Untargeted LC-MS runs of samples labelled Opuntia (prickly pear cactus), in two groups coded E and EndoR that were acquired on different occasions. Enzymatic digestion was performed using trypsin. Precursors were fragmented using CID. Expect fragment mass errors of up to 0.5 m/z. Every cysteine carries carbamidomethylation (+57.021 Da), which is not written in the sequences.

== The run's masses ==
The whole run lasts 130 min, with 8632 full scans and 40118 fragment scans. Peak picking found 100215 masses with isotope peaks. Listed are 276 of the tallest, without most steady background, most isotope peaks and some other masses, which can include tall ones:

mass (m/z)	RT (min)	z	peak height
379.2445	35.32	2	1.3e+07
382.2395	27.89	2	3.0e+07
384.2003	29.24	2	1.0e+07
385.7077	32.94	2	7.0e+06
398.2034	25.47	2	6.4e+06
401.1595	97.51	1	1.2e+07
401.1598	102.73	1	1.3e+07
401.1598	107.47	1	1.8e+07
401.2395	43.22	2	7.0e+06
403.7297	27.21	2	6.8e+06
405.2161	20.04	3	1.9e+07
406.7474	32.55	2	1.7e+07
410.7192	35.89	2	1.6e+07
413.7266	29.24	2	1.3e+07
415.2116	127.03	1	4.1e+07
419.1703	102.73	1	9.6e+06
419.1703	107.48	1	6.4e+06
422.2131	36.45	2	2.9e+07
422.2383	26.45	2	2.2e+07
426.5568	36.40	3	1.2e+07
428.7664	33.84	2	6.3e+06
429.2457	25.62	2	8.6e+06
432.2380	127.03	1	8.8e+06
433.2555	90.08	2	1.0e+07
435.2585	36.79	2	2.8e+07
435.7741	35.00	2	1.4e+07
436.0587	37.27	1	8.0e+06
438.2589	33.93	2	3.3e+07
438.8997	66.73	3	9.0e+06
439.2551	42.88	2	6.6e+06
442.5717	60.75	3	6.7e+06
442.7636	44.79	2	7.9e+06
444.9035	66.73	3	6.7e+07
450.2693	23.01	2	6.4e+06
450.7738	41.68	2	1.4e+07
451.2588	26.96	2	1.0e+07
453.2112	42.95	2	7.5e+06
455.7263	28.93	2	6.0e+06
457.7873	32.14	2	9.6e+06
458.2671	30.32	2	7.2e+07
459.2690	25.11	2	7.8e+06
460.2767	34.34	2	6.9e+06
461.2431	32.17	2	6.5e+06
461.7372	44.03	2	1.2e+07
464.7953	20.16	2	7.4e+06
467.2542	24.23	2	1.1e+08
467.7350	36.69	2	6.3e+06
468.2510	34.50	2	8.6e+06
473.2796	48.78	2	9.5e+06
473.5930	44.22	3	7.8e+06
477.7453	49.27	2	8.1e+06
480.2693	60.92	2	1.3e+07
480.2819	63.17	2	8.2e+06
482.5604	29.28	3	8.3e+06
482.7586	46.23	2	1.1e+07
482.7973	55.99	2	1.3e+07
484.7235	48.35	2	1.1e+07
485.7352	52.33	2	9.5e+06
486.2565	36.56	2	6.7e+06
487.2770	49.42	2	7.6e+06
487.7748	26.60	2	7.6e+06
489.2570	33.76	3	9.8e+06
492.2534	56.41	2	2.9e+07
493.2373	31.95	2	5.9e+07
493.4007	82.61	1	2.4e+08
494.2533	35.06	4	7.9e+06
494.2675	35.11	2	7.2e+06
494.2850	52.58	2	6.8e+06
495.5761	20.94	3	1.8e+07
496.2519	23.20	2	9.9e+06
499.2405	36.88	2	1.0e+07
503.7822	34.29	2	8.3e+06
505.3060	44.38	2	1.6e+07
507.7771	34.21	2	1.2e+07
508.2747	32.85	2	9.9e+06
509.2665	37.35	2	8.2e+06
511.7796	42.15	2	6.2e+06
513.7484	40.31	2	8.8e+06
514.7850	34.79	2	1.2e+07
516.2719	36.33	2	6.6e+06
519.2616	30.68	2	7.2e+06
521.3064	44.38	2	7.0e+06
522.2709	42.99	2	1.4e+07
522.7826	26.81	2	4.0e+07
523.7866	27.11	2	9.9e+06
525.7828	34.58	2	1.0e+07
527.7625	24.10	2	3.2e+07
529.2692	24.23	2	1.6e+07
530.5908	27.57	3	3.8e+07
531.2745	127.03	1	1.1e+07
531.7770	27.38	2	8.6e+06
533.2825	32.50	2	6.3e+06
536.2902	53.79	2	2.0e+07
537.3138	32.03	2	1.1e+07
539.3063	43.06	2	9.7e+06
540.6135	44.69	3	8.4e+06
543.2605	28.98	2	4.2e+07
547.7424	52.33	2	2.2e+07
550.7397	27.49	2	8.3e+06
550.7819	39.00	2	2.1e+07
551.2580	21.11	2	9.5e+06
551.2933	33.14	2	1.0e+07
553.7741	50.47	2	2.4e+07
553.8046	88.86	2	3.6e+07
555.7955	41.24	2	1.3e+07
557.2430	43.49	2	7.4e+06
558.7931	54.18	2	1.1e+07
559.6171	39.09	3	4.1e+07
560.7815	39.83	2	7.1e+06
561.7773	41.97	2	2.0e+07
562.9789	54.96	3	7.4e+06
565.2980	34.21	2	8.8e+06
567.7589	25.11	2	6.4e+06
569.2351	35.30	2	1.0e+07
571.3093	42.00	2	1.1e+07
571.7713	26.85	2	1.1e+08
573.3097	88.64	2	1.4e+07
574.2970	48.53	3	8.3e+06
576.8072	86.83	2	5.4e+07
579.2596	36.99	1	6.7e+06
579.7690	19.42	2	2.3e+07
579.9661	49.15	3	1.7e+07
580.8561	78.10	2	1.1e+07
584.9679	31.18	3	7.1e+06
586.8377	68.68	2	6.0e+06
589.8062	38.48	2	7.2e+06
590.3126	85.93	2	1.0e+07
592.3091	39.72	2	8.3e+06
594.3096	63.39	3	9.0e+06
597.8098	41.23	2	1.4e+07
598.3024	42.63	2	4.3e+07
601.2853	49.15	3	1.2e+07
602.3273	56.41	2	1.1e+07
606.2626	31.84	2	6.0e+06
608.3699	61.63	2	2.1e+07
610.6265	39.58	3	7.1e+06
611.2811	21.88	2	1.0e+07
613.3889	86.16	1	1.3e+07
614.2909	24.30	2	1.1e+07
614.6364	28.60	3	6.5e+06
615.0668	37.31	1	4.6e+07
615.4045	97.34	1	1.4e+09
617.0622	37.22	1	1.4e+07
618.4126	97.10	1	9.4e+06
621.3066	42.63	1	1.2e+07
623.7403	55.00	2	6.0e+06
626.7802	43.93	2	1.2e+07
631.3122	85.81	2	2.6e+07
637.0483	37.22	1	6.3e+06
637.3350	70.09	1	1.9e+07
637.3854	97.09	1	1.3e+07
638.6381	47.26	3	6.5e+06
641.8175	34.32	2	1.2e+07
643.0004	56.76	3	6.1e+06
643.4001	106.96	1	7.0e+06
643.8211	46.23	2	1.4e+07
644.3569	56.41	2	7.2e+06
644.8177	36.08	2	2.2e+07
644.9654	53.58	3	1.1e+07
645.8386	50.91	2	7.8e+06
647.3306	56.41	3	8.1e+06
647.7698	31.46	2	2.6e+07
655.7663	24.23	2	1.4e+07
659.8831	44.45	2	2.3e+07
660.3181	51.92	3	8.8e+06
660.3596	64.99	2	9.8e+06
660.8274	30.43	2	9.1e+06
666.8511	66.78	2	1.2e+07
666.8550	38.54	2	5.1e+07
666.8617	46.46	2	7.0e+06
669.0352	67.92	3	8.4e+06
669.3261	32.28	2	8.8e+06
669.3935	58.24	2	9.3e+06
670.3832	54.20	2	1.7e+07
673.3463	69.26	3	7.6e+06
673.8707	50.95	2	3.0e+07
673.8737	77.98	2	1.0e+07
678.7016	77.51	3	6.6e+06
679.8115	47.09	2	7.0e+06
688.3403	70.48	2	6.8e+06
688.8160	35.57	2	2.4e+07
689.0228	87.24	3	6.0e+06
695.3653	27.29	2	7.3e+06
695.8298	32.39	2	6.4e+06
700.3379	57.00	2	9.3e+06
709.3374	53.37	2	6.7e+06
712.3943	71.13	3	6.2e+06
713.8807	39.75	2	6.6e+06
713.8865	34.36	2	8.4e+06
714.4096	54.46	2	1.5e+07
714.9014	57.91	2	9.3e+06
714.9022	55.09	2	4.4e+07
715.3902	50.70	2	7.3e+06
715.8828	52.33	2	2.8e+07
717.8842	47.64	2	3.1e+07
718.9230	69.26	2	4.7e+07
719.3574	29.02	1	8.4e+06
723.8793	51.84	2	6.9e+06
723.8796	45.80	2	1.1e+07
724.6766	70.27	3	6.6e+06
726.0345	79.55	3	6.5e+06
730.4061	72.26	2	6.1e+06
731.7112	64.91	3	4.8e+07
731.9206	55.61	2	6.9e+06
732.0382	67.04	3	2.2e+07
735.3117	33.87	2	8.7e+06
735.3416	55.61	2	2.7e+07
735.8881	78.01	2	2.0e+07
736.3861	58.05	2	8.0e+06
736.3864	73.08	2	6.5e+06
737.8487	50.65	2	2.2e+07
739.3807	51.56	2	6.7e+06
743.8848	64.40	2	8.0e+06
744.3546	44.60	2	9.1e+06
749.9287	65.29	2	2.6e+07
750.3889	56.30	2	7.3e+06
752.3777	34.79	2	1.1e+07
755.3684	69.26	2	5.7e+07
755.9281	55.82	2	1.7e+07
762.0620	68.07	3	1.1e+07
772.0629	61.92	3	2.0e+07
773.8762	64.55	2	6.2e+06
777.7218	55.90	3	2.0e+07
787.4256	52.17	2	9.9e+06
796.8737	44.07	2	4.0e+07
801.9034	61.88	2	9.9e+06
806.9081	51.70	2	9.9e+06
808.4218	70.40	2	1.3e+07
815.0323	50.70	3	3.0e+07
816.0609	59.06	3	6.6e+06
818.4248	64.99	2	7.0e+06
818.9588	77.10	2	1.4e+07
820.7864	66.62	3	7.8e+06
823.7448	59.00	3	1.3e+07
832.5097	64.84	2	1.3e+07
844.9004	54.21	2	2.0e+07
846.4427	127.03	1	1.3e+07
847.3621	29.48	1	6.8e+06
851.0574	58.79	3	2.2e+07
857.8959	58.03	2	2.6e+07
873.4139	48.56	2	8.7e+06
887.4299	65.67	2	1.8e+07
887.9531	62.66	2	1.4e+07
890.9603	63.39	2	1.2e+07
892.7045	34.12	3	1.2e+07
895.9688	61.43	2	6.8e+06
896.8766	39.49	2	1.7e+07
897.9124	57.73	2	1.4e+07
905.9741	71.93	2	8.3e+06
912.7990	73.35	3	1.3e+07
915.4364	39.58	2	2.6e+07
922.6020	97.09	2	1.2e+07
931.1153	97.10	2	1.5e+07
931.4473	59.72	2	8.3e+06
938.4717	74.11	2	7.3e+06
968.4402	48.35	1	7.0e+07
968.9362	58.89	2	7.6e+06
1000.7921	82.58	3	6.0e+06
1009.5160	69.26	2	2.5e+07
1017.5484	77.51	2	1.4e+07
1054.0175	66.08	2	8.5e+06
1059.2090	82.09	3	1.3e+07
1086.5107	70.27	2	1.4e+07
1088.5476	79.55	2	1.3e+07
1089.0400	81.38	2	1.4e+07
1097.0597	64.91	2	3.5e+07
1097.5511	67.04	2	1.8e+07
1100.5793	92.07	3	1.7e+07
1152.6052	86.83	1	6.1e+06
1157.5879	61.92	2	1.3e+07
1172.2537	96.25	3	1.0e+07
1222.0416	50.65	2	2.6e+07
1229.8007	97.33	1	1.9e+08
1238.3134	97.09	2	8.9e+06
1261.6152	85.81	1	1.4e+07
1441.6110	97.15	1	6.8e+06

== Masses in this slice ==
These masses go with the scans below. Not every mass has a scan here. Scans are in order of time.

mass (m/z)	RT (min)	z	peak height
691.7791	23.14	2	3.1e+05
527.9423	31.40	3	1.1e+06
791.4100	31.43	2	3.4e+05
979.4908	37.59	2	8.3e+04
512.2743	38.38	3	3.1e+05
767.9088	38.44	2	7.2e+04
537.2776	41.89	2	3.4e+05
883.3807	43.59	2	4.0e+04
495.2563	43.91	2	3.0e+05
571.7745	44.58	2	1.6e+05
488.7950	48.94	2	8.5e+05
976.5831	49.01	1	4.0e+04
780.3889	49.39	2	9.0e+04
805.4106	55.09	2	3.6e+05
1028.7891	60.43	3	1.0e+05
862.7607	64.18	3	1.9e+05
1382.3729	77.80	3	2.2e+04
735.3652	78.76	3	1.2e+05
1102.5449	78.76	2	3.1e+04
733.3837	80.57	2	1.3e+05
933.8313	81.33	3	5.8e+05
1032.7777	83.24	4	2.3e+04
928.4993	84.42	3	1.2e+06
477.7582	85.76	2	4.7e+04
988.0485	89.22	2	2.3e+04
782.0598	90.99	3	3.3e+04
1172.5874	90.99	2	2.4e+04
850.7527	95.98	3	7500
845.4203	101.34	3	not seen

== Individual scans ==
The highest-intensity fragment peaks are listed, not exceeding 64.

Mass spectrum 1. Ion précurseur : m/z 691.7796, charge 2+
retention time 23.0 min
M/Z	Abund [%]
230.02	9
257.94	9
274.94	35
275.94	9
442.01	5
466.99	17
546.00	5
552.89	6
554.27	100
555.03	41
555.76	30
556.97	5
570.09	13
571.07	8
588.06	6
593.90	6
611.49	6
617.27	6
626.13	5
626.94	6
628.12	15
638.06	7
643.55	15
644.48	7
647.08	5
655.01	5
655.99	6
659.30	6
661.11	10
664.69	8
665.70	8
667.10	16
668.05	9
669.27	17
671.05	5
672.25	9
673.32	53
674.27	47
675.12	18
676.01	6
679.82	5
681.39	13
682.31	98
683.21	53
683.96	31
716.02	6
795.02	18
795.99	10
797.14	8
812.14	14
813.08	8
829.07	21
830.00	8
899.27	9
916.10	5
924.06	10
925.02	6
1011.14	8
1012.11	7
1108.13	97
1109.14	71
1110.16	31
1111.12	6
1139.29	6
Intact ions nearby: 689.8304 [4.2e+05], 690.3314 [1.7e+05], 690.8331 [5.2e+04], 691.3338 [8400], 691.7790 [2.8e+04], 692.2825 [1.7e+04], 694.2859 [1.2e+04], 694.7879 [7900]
Candidate: CNPSEQISCCK
Confidence: almost certain
Identified fragments:
- y4+ or y9++, 554.27
- p-H2O++, 682.31
- y9+, 1108.13
- y9+ isotope, 1109.14
- b2+, 274.94
- b7+, 829.07
- y6+, 795.02
- y3+, 466.99
- y5+, 667.10
- b7-NH3+, 812.14
- b5-H2O+, 570.09
- y6+ isotope, 795.99
- y7+, 924.06
- b8-NH3+, 899.27
- b2-NH3+, 257.94
- b7+ isotope, 830.00
- b7-NH3+ isotope, 813.08
- y8+, 1011.14
- y10++, 611.49
- b5+, 588.06
- y7+ isotope, 925.02
- b6+, 716.02
- b4-NH3+, 442.01
- b8+, 916.10

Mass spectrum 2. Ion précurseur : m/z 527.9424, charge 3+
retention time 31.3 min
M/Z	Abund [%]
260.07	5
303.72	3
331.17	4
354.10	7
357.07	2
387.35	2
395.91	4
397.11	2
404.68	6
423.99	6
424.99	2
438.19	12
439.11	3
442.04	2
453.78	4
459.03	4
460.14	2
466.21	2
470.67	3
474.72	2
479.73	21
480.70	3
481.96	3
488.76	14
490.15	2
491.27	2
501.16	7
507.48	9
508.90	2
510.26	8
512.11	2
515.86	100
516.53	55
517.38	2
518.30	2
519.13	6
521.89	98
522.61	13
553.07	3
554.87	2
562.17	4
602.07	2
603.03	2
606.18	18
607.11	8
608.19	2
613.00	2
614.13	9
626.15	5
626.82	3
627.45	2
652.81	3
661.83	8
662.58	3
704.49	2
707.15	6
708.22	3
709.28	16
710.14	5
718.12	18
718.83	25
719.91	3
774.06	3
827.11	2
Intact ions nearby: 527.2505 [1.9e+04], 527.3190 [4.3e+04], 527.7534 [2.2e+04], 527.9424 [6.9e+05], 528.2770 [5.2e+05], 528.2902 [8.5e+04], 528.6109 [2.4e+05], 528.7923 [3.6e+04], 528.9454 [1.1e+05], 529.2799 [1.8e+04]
Candidate: KVESASGDTTFQALK
Confidence: almost certain
Identified fragments:
- p-H2O+++, 521.89
- b10-H2O++, 479.73
- b14++ or y14-H2O++, 718.12
- y5+, 606.18
- b14-H2O++, 709.28
- b10++, 488.76
- b9++, 438.19
- b13++, 661.83
- y5+ isotope, 607.11
- y7++, 404.68
- y6+, 707.15
- y2+, 260.07
- y4+, 459.03
- b11++, 562.17
- y3+, 331.17
- y6+ isotope, 708.22
- b3+, 357.07
- y4+ isotope, 460.14

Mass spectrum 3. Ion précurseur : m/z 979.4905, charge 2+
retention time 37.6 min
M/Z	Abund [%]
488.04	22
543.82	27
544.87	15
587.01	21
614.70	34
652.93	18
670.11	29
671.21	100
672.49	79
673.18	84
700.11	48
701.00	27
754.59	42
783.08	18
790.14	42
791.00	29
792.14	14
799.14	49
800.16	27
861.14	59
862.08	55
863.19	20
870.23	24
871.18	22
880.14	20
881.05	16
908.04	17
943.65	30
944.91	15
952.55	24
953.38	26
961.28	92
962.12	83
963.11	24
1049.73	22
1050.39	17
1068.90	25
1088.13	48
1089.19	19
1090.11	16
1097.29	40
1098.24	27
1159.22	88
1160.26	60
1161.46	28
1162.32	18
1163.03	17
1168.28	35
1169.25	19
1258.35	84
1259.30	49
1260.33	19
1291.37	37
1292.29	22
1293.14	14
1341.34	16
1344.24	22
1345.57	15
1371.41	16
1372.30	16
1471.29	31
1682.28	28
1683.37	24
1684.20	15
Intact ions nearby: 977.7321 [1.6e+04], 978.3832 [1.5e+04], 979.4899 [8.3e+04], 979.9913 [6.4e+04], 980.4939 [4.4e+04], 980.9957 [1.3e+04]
Candidate: YASQHLVANIASTNPDTR
Confidence: almost certain
Identified fragments:
- y11+, 1159.22
- y12+, 1258.35
- y11+ isotope, 1160.26
- y8+, 861.14
- y12+ isotope, 1259.30
- b7+, 799.14
- b6+, 700.11
- y10+, 1088.13
- y14++, 754.59
- y7+, 790.14
- b10+, 1097.29
- b11+, 1168.28
- b7+ isotope, 800.16
- b10+ isotope, 1098.24
- b6+ isotope, 701.00
- b8+, 870.23
- y4+, 488.04
- b5+, 587.01
- b11+ isotope, 1169.25
- y10+ isotope, 1089.19
- y13+, 1371.41
- y13+ isotope, 1372.30

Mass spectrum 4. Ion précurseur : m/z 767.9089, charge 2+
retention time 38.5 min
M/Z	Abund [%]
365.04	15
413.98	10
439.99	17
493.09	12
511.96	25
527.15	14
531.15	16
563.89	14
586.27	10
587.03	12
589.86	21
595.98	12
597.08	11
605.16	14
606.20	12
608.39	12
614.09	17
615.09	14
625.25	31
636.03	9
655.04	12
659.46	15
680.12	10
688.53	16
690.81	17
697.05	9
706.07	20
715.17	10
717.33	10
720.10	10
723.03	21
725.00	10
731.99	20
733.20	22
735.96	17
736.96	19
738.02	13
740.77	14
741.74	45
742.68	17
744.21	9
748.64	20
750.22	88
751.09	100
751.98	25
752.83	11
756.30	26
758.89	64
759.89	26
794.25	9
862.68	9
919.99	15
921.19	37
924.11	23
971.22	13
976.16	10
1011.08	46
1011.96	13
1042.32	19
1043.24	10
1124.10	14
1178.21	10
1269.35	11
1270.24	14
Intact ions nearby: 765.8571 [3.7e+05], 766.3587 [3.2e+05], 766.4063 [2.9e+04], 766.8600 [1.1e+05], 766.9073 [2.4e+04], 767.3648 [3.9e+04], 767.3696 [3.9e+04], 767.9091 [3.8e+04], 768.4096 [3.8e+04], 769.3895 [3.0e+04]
Candidate: HQNIAAAQAVADAVR
Confidence: highly likely
Identified fragments:
- p-H2O++, 758.89
- y5+, 531.15
- b4+, 493.09

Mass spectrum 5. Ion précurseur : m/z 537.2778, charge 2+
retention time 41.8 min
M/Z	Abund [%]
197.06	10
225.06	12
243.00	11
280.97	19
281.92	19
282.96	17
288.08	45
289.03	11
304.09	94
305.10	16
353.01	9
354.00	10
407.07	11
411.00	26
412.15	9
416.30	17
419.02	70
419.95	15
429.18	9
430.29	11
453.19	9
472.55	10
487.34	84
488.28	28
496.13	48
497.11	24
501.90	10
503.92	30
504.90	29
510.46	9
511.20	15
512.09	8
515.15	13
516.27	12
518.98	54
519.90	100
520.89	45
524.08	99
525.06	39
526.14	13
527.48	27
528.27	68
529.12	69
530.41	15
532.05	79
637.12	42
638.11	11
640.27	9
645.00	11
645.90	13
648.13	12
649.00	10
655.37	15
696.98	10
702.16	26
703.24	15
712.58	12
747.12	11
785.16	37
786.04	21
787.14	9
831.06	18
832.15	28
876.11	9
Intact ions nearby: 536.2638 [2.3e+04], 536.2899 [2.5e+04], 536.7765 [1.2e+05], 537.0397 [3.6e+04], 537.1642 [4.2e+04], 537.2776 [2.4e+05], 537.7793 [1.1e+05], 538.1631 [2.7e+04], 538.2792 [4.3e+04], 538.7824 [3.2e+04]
Candidate: ELEGIIDER
Confidence: almost certain
Identified fragments:
- b5-H2O+, 524.08
- y2+, 304.09
- y4+, 532.05
- y3+, 419.02
- p-H2O++, 528.27
- b6-H2O+, 637.12
- b5-H2O+ isotope, 525.06
- y6+, 702.16
- b4-H2O+, 411.00
- y7++, 416.30
- y6+ isotope, 703.24
- b6+, 655.37
- y3+ isotope, 419.95
- b2-H2O+, 225.06
- b2+, 243.00
- b6-H2O+ isotope, 638.11
- b3-H2O+, 354.00
- b4-H2O+ isotope, 412.15
- b4+, 429.18

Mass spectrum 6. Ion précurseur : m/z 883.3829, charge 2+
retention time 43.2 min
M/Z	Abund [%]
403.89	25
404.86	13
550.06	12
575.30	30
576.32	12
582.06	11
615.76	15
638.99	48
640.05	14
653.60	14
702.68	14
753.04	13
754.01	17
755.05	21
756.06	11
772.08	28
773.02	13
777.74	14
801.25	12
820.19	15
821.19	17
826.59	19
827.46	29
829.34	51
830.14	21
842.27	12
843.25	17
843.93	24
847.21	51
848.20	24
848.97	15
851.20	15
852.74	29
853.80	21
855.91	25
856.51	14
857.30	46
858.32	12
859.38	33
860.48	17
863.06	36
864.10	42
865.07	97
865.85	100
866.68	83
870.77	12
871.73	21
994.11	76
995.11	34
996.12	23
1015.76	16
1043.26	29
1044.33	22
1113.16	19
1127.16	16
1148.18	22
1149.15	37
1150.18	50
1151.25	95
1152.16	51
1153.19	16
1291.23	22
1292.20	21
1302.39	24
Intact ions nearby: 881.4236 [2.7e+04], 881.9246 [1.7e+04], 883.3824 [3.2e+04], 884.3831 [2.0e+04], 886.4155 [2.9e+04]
Candidate: ACENPTVIEIGDCCK
Confidence: highly likely
Identified fragments:
- y8+, 994.11
- y5+, 638.99
- y8+ isotope, 995.11
- b7+, 772.08
- y11+, 1291.23
- b7-NH3+, 755.05
- y11+ isotope, 1292.20
- b10+, 1127.16
- y5+ isotope, 640.05
- b7+ isotope, 773.02
- y4+, 582.06
- b7-NH3+ isotope, 756.06

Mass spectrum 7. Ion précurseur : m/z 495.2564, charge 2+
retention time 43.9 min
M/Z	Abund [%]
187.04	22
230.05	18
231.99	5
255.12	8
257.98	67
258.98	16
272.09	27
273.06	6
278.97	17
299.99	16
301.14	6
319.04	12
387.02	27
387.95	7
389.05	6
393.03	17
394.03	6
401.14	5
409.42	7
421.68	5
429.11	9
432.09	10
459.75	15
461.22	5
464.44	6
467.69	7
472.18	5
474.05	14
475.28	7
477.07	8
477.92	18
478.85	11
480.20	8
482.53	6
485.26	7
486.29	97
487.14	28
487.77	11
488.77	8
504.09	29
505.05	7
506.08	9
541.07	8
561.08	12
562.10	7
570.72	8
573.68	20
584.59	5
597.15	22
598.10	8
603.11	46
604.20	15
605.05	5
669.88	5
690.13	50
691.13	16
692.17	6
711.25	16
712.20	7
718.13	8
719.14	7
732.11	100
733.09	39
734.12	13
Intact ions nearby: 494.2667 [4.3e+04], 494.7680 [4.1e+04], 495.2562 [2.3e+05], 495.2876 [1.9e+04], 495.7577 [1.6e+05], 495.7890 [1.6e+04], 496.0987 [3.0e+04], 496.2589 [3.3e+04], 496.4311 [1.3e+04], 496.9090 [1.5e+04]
Candidate: WLEEISGR
Confidence: about even
Other possibilities: AWEVDTLR - less likely
Identified fragments for the first candidate:
- p-H2O++, 486.29
- y6+, 690.13
- a2+, 272.09
- y6+ isotope, 691.13
- b2+, 299.99
- y3+, 319.04
- y4+, 432.09
- b3+, 429.11
- a3+, 401.14

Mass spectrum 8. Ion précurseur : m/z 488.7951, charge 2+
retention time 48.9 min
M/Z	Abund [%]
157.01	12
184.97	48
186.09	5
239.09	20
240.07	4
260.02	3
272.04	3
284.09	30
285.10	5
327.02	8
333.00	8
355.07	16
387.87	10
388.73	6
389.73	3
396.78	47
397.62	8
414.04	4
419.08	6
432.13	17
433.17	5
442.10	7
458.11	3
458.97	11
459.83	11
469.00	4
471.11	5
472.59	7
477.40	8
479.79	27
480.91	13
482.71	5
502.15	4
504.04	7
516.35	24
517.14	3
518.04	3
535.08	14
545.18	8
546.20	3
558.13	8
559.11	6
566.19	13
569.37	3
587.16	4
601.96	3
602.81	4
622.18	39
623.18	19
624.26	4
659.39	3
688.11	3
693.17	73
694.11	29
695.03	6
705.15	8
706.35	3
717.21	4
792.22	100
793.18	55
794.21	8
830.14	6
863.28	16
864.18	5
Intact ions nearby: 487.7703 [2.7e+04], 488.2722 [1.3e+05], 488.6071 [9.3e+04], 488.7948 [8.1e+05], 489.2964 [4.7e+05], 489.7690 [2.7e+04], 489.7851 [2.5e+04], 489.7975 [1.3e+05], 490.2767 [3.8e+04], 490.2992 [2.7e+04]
Candidate: IAVASFQLK
Confidence: almost certain
Identified fragments:
- y7+, 792.22
- y6+, 693.17
- y7+ isotope, 793.18
- b2+, 184.97
- y7++, 396.78
- y5+, 622.18
- b3+, 284.09
- y6+ isotope, 694.11
- p-H2O++, 479.79
- y5+ isotope, 623.18
- y8++, 432.13
- y8+, 863.28
- b4+, 355.07
- y4+, 535.08
- a2+, 157.01
- a4+, 327.02
- b5+, 442.10
- y8+ isotope, 864.18
- a5+, 414.04
- b7+, 717.21
- y2+, 260.02

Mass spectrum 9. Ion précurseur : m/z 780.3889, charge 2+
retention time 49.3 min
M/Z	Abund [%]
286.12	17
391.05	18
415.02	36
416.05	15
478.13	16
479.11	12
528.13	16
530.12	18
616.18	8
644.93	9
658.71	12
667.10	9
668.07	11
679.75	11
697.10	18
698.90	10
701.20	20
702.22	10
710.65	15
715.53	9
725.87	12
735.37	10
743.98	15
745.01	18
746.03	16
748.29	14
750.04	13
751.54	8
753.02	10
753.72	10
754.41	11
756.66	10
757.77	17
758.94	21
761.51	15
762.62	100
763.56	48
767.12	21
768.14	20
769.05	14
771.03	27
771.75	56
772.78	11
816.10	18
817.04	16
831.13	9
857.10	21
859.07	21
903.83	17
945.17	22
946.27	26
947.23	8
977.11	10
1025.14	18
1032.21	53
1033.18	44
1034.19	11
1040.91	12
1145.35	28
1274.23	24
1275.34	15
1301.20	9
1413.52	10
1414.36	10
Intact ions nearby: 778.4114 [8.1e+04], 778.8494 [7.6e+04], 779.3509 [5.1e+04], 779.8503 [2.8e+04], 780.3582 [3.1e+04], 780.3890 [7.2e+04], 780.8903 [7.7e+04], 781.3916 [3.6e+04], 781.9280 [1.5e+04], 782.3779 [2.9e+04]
Candidate: VWEISEDGNGNVIK
Confidence: almost certain
Identified fragments:
- y10+, 1032.21
- y10+ isotope, 1033.18
- b3+, 415.02
- y11+, 1145.35
- p-H2O++, 771.03
- y12+, 1274.23
- y9+, 945.17
- b7+, 859.07
- y7+, 701.20
- y8+, 816.10
- y5+, 530.12
- b2+, 286.12
- b4+, 528.13
- y12+ isotope, 1275.34
- b6+, 743.98
- b13+, 1413.52
- b13+ isotope, 1414.36
- y7+ isotope, 702.22

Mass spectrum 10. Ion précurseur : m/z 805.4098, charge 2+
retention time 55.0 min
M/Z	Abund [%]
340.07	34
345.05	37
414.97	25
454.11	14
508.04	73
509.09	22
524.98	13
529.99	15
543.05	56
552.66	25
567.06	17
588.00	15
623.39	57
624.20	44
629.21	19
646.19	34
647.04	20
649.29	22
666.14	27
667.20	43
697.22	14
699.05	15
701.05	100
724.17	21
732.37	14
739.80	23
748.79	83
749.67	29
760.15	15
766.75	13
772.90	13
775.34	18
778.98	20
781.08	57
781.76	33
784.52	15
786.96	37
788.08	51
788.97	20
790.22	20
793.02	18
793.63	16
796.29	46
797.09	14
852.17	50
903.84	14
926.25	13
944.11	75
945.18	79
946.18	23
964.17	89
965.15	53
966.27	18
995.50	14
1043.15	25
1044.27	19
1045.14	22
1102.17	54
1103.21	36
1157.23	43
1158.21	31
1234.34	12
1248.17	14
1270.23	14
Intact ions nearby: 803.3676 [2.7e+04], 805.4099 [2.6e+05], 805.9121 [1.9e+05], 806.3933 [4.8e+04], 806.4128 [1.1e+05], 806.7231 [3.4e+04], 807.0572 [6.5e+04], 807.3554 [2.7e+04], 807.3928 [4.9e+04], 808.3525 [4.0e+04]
Candidate: LPELNVYGTDYPTK
Confidence: almost certain
Identified fragments:
- y13++, 748.79
- y8+, 944.11
- y4+, 508.04
- y7+, 781.08
- b10+, 1102.17
- p-H2O++, 796.29
- y10+, 1157.23
- y3+, 345.05
- b10+ isotope, 1103.21
- b3+, 340.07
- y10+ isotope, 1158.21
- b6+, 666.14
- y9+, 1043.15
- y4+ isotope, 509.09
- b6-NH3+, 649.29
- y6+, 724.17
- y9+ isotope, 1044.27
- b5+, 567.06
- y11+, 1270.23
- y8-H2O+, 926.25

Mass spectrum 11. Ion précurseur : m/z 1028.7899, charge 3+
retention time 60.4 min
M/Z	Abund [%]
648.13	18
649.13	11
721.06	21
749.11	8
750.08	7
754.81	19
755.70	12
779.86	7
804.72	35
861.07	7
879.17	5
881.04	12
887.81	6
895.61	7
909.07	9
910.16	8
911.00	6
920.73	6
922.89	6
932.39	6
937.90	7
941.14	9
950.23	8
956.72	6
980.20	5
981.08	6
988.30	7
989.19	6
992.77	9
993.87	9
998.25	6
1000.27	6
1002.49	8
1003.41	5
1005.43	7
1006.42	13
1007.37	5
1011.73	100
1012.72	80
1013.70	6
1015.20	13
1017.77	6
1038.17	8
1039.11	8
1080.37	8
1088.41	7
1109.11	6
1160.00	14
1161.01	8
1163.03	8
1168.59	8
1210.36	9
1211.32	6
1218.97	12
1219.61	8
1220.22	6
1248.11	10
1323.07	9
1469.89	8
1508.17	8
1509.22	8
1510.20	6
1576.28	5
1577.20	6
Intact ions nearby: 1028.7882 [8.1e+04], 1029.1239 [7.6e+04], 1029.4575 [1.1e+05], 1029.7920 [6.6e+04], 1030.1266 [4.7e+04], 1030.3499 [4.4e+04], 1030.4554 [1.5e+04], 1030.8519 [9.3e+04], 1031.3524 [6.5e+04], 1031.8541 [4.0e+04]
Candidate: ESDCPRPAIFAMSNPTSNAECTPADAFK
Confidence: highly likely
Identified fragments:
- y14++, 754.81
- y6+, 648.13
- b19-NH3++ or b19-H2O++, 1015.20
- b22++, 1218.97
- y8+, 909.07
- b22-NH3++ or b22-H2O++, 1210.36
- b21++, 1168.59
- y7+, 749.11
- y9+, 1038.17
- b20++, 1088.41
- b18++, 988.30
- b16++, 887.81
- y17++, 920.73

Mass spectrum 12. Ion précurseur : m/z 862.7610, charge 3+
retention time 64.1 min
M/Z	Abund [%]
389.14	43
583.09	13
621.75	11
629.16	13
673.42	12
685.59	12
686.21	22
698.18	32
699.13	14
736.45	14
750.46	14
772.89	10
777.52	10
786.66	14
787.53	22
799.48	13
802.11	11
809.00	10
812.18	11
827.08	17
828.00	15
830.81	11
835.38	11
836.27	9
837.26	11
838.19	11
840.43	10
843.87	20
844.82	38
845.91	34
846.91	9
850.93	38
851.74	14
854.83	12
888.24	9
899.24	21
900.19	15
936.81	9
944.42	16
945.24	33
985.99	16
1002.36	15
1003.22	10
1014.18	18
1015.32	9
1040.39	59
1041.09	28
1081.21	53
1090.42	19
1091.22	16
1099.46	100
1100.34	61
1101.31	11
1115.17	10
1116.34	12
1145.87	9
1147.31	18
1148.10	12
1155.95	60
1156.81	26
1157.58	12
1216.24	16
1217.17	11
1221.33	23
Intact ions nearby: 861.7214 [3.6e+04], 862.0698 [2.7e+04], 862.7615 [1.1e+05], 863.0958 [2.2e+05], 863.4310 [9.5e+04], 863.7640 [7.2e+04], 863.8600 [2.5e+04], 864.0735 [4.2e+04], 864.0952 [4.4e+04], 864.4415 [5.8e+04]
Candidate: GHGM[+15.9949]LAPFTAGWQTTDSNPLVIEK
Confidence: highly likely
Identified fragments:
- b21++, 1099.46
- b22++, 1155.95
- y3+, 389.14
- b16++, 844.82
- y6+, 698.18
- y8+, 899.24
- b21-H2O++, 1090.42
- y9+, 1014.18
- b8+, 827.08
- y11+, 1216.24
- y18++, 1002.36
- y8+ isotope, 900.19
- b14++, 736.45
- y6+ isotope, 699.13
- b15++, 786.66
- b6+ or y5-H2O+, 583.09
- b13++, 685.59
- b12++, 621.75
- y7+, 812.18
- y11+ isotope, 1217.17
- y10+, 1115.17
- y9+ isotope, 1015.32

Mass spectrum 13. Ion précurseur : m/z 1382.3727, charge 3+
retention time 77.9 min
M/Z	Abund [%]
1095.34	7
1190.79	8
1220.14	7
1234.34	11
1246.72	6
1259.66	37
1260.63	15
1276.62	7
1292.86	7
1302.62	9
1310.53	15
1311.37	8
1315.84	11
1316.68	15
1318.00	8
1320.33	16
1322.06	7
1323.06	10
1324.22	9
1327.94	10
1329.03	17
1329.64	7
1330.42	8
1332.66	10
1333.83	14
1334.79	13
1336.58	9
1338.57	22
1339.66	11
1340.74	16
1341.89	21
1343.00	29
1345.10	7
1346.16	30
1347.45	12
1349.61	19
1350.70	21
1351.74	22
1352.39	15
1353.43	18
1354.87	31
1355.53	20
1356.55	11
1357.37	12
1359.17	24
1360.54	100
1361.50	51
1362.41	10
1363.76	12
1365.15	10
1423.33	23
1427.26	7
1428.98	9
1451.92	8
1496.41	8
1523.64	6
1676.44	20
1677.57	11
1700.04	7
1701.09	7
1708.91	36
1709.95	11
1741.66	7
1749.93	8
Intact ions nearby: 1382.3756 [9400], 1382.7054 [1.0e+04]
Candidate: none found

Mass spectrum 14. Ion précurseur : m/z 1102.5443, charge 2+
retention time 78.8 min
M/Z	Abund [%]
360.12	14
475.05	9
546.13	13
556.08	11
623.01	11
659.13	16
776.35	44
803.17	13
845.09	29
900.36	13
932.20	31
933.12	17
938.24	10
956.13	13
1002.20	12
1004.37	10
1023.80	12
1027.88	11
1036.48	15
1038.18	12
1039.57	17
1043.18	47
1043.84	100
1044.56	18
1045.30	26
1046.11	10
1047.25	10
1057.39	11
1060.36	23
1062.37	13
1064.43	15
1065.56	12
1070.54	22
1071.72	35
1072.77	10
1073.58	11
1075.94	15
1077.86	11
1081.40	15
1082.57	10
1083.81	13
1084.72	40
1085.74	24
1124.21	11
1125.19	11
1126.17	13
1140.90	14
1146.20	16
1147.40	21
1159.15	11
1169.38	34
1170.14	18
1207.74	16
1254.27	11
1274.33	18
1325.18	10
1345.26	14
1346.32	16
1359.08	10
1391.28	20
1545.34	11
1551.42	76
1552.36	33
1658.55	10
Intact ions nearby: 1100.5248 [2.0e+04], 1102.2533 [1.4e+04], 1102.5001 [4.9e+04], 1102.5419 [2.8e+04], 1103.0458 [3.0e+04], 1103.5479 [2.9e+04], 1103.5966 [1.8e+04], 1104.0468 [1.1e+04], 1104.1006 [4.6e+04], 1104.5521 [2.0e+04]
Candidate: DALNSASSLAQTLSGELADGQR
Confidence: almost certain
Identified fragments:
- y9+, 932.20
- y8+, 845.09
- y10+, 1045.30
- y12+, 1274.33
- y9+ isotope, 933.12
- b7+ or y6+, 659.13
- y3+, 360.12
- y5+, 546.13
- y10+ isotope, 1046.11
- b17+, 1658.55
- y4+, 475.05

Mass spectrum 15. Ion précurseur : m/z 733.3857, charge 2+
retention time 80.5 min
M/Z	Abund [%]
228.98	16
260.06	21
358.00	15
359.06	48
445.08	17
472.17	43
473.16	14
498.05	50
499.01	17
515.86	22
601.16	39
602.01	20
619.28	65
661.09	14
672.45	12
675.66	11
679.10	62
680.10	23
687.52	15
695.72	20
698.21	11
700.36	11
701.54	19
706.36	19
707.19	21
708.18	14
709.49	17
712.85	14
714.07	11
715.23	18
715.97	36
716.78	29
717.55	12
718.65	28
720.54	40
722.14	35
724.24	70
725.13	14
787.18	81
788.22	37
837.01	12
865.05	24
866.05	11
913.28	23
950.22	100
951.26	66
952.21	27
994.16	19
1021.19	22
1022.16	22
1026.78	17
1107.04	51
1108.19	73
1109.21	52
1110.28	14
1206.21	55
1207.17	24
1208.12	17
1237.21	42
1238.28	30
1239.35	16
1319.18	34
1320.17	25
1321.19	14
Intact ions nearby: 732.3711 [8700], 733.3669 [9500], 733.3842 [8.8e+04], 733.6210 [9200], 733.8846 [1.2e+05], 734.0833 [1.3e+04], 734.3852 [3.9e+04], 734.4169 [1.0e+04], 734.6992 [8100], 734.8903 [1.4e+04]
Candidate: DIESAYWELVIK
Confidence: almost certain
Identified fragments:
- y7+, 950.22
- y6+, 787.18
- y9+, 1108.19
- p-H2O++, 724.24
- y7+ isotope, 951.26
- y10++, 619.28
- b6+, 679.10
- b10+, 1206.21
- y9+ isotope, 1109.21
- b9+, 1107.04
- b5-H2O+, 498.05
- y3+, 359.06
- y4+, 472.17
- y10+, 1237.21
- y5+, 601.16
- y6+ isotope, 788.22
- b11+, 1319.18
- y10+ isotope, 1238.28
- b11+ isotope, 1320.17
- b10+ isotope, 1207.17
- b7+, 865.05
- b6+ isotope, 680.10
- y8+, 1021.19
- b5+, 515.86
- y2+, 260.06
- y5+ isotope, 602.01
- b8+, 994.16
- b4+, 445.08
- b5-H2O+ isotope, 499.01
- b2+, 228.98
- b3+, 358.00
- y4+ isotope, 473.16
- b6-H2O+, 661.09
- b7+ isotope, 866.05
- y11++, 675.66

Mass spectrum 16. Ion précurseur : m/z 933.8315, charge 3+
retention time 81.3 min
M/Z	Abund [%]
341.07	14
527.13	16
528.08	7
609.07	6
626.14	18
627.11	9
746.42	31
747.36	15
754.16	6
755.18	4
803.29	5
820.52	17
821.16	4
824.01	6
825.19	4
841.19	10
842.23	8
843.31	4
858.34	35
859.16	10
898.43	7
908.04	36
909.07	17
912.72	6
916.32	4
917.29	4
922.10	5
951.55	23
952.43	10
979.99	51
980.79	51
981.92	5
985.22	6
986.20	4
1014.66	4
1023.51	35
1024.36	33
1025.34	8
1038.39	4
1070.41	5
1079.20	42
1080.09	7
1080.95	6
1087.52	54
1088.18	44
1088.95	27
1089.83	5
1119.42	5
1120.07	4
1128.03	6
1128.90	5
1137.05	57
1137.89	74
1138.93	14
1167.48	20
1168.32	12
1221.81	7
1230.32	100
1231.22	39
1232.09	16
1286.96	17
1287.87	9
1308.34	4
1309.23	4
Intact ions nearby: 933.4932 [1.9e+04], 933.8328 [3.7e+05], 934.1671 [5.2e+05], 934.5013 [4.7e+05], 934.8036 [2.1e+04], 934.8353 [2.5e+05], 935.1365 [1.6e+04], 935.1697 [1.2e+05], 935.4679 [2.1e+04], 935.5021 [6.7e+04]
Candidate: NLLWVQSGSPLIPLSEFREPEIM[+15.9949]K
Confidence: highly likely
Identified fragments:
- y21++, 1230.32
- y20++, 1137.05
- y19++, 1087.52
- y17++, 979.99
- y15++, 908.04
- y18++, 1023.51
- y22+++, 858.34
- y12++, 746.42
- y16++, 951.55
- a11+, 1167.48
- b5+, 626.14
- y22++, 1286.96
- y21+++, 820.52
- b4+, 527.13
- b3+, 341.07
- b7+, 841.19
- b5+ isotope, 627.11
- b4+ isotope, 528.08
- b8+, 898.43
- b6+, 754.16
- b9+, 985.22
- b6+ isotope, 755.18
- b9+ isotope, 986.20

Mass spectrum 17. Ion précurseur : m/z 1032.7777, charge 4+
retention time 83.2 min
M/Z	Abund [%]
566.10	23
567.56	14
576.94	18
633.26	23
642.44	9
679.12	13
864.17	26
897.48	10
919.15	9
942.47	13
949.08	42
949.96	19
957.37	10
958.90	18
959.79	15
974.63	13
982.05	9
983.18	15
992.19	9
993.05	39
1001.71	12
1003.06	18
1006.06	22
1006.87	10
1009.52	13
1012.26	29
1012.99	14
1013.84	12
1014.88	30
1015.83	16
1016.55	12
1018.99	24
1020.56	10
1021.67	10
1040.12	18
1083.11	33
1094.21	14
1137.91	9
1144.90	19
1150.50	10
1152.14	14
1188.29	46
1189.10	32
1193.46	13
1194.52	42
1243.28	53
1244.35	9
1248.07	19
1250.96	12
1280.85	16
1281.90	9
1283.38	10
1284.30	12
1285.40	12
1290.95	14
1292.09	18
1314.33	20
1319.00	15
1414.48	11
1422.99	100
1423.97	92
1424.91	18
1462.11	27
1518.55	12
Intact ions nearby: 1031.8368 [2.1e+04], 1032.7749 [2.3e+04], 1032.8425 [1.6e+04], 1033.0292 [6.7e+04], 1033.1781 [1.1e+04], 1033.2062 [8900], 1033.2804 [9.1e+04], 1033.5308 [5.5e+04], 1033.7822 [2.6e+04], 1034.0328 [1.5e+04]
Candidate: KGSITQIPILTMPN[+0.9840]DDITHPTPDLTGYITEGQIYIDR
Confidence: about even
Identified fragments:
- y25++, 1422.99
- b33+++, 1188.29
- y25+++, 949.08
- y8+ or y26+++, 993.05
- b28+++, 1012.26
- y7+, 864.17
- y4+, 566.10
- b11++, 576.94
- y9+, 1094.21
- y5+, 679.12
- b12+, 1283.38
- b21++, 1137.91
- b12++, 642.44

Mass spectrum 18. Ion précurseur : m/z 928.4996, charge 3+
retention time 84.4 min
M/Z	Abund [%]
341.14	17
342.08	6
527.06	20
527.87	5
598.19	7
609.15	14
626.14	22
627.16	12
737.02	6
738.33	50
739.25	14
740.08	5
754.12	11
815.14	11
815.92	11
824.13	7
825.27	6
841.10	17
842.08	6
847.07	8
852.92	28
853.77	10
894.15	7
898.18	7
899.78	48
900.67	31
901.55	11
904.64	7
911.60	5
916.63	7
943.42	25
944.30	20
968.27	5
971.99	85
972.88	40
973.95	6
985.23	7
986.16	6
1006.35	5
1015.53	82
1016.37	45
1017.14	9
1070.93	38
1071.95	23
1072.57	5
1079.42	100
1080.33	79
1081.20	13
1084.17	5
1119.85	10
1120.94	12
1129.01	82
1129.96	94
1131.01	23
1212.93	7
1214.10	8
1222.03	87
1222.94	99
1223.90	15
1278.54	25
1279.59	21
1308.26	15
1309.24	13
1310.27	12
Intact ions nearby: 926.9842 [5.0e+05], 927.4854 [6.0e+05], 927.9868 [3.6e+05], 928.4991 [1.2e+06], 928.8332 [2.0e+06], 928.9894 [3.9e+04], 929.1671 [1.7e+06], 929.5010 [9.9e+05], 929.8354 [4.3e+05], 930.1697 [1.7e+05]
Relative to scan 16, this peptide measures about 16.00 Da lighter. Recurring here: scan 16's b3+, b4+, b5+, b6+, b7+, b8+ and b9+. Moved by the same mass, divided by the ion's charge: that scan's y12++ to 738.33, y15++ to 899.78, y16++ to 943.42, y17++ to 971.99, y18++ to 1015.53.
Candidate: NLLWVQSGSPLIPLSEFREPEIMK
Confidence: highly likely
Identified fragments:
- y19++, 1079.42
- y21++, 1222.03
- y17++, 971.99
- y20++, 1129.01
- y18++, 1015.53
- y12++, 738.33
- y15++, 899.78
- y22+++, 852.92
- y22++, 1278.54
- y16++, 943.42
- b5+, 626.14
- b4+, 527.06
- b3+, 341.14
- b7+, 841.10
- b5-NH3+, 609.15
- b5+ isotope, 627.16
- b6+, 754.12
- y21+++, 815.14
- b7-NH3+, 824.13
- b9+, 985.23
- y21-H2O++, 1212.93
- b8+, 898.18
- b7+ isotope, 842.08
- b4+ isotope, 527.87
- b9-NH3+, 968.27
- b19++, 1084.17
- y18-H2O++, 1006.35

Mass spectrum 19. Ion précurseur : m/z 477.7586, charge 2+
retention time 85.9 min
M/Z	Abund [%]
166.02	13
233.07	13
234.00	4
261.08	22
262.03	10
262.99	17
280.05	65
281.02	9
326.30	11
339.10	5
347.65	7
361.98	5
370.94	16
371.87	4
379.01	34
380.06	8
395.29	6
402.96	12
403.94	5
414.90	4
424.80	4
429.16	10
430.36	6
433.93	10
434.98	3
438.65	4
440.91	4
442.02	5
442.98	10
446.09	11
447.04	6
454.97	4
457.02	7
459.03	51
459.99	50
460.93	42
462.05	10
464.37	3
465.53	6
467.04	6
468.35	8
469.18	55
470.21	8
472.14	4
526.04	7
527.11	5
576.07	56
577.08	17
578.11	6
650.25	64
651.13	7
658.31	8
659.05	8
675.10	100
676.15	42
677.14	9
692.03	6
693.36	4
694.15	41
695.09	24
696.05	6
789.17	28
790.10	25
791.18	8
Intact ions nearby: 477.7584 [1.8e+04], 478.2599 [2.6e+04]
Candidate: IFPAFVNF
Confidence: almost certain
Identified fragments:
- b6+, 675.10
- y2+, 280.05
- b5+, 576.07
- b6+ isotope, 676.15
- y6+, 694.15
- y3+, 379.01
- b7+, 789.17
- b2+, 261.08
- b5+ isotope, 577.08
- y2-NH3+, 262.99
- a2+, 233.07
- y1+, 166.02
- b4+, 429.16
- y3+ isotope, 380.06
- y4+, 526.04
- y3-NH3+, 361.98

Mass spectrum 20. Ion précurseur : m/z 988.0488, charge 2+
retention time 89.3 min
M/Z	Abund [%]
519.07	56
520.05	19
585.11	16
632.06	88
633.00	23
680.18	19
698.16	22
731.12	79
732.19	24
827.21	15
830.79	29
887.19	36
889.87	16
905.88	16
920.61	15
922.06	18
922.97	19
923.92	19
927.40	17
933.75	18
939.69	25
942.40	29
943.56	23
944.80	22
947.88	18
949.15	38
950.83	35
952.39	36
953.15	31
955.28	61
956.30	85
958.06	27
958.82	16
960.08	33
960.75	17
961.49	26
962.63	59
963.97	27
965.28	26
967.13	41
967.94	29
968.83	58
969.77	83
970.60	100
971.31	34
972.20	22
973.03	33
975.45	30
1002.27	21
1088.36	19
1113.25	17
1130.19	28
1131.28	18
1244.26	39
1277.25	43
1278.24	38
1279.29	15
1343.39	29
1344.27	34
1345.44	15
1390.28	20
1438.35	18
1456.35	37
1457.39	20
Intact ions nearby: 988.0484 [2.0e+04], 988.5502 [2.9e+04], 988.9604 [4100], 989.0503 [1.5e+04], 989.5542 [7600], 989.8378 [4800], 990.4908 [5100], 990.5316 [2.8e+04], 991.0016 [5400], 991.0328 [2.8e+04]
Candidate: TTIVGLIFQDGVVLGADTR
Confidence: almost certain
Identified fragments:
- y6+, 632.06
- y7+, 731.12
- b9-H2O+, 955.28
- y5+, 519.07
- y12+, 1277.25
- b12+, 1244.26
- y12+ isotope, 1278.24
- y9+, 887.19
- b13+, 1343.39
- y11+, 1130.19
- y7+ isotope, 732.19
- y6+ isotope, 633.00
- b7+, 698.16
- y10+, 1002.27
- y13+, 1390.28
- y5+ isotope, 520.05
- b10+, 1088.36
- b7-H2O+, 680.18
- y11+ isotope, 1131.28
- y11-NH3+, 1113.25
- b6+, 585.11
- b8-H2O+, 827.21

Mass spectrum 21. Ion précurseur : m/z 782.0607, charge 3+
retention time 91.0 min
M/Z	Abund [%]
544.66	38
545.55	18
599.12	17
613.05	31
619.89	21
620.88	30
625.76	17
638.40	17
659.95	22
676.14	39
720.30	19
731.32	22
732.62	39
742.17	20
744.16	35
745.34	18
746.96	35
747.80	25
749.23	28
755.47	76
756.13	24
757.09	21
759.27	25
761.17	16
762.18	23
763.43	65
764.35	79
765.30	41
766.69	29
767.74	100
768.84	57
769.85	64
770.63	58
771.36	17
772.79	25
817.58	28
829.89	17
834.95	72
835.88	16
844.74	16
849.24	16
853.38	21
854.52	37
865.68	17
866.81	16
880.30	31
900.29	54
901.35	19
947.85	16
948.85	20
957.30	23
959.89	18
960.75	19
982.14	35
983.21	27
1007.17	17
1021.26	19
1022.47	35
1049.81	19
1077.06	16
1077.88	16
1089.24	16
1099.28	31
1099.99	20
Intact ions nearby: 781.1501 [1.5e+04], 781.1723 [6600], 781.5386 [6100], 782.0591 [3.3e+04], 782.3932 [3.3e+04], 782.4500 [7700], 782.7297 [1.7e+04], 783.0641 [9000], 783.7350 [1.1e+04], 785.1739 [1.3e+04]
Candidate: GINFLMGDLDASQGALQYFGVK
Confidence: highly likely
Identified fragments:
- y16++, 834.95
- y17++, 900.29
- b6+, 676.14
- y7+, 854.52
- y9+, 982.14
- b21++, 1099.28
- y5+, 613.05
- y9+ isotope, 983.21
- b20++, 1049.81
- b19++ or y19-H2O++, 1021.26
- y11++, 599.12
- b18++ or y18-H2O++, 947.85

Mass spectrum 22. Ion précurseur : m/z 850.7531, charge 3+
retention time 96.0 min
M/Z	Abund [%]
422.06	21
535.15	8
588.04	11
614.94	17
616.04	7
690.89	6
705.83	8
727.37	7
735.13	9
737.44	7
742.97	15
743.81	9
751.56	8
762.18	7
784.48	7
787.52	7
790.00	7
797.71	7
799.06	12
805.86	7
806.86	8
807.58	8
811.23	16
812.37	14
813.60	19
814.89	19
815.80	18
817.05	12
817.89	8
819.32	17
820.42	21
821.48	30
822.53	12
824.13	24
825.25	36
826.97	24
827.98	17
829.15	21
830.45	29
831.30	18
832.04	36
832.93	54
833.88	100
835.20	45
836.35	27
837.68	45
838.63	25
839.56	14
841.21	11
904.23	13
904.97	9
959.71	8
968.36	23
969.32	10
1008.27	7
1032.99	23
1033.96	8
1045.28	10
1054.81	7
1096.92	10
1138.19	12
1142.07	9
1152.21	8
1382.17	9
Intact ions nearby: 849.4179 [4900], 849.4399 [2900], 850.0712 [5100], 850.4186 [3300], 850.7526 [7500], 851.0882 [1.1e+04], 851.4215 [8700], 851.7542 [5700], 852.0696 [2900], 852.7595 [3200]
Candidate: [-17.0265]-QM[+15.9949]VQEGALTALASVADSSQELFQK
Confidence: highly likely
Identified fragments:
- y20++, 1032.99
- y19++, 968.36
- y3+, 422.06
- y21++, 1096.92
- y17++, 904.97
- y19-H2O++, 959.71
- y4+, 535.15
- y13++, 705.83
- y15++, 797.71
- y14++, 762.18
- b14-H2O++, 690.89

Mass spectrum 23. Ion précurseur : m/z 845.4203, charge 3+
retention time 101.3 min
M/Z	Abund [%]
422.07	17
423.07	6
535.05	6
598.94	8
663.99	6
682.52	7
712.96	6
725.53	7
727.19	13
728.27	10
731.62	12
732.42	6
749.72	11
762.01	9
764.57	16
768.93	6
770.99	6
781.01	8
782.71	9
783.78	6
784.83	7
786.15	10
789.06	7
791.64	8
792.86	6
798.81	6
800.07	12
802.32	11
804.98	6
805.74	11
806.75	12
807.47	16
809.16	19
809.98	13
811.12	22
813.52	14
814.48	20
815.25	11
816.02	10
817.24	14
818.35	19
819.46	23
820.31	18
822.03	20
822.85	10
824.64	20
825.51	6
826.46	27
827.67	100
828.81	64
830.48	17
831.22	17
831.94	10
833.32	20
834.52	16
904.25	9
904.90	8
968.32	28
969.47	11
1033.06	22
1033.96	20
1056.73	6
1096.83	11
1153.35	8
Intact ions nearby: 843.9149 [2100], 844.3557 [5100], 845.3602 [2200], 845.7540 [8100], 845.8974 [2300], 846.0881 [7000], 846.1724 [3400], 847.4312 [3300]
Against scan 22, the neutral mass is about 16.00 Da lighter. Shared peaks include scan 22's y3+, y14++ and y20++.
Candidate: [-17.0265]-QMVQEGALTALASVADSSQELFQK
Confidence: highly likely
Identified fragments:
- y20++, 1033.06
- y3+, 422.07
- b7+ or b15++, 727.19
- y14++, 762.01
- b12++, 598.94
- b16++, 784.83
- y3+ isotope, 423.07

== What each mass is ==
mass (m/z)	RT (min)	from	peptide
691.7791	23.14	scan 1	CNPSEQISCCK
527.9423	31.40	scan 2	KVESASGDTTFQALK
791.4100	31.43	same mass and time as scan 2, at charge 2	KVESASGDTTFQALK
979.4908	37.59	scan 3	YASQHLVANIASTNPDTR
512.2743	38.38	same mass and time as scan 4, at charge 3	HQNIAAAQAVADAVR
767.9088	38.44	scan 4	HQNIAAAQAVADAVR
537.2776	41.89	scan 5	ELEGIIDER
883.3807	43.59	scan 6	ACENPTVIEIGDCCK
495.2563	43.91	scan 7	WLEEISGR (uncertain)
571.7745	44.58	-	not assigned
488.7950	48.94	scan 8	IAVASFQLK
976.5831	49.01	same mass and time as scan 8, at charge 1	IAVASFQLK
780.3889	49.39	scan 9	VWEISEDGNGNVIK
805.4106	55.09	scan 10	LPELNVYGTDYPTK
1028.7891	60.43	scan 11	ESDCPRPAIFAMSNPTSNAECTPADAFK
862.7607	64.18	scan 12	GHGM[+15.9949]LAPFTAGWQTTDSNPLVIEK
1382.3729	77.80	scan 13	not assigned
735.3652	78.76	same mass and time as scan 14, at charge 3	DALNSASSLAQTLSGELADGQR
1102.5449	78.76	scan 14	DALNSASSLAQTLSGELADGQR
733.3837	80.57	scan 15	DIESAYWELVIK
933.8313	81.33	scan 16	NLLWVQSGSPLIPLSEFREPEIM[+15.9949]K
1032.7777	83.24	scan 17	KGSITQIPILTMPN[+0.9840]DDITHPTPDLTGYITEGQIYIDR (only a guess)
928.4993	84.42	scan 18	NLLWVQSGSPLIPLSEFREPEIMK
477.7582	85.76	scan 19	IFPAFVNF
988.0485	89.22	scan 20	TTIVGLIFQDGVVLGADTR
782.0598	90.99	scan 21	GINFLMGDLDASQGALQYFGVK
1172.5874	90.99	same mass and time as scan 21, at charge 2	GINFLMGDLDASQGALQYFGVK
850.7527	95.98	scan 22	[-17.0265]-QM[+15.9949]VQEGALTALASVADSSQELFQK
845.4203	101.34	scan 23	[-17.0265]-QMVQEGALTALASVADSSQELFQK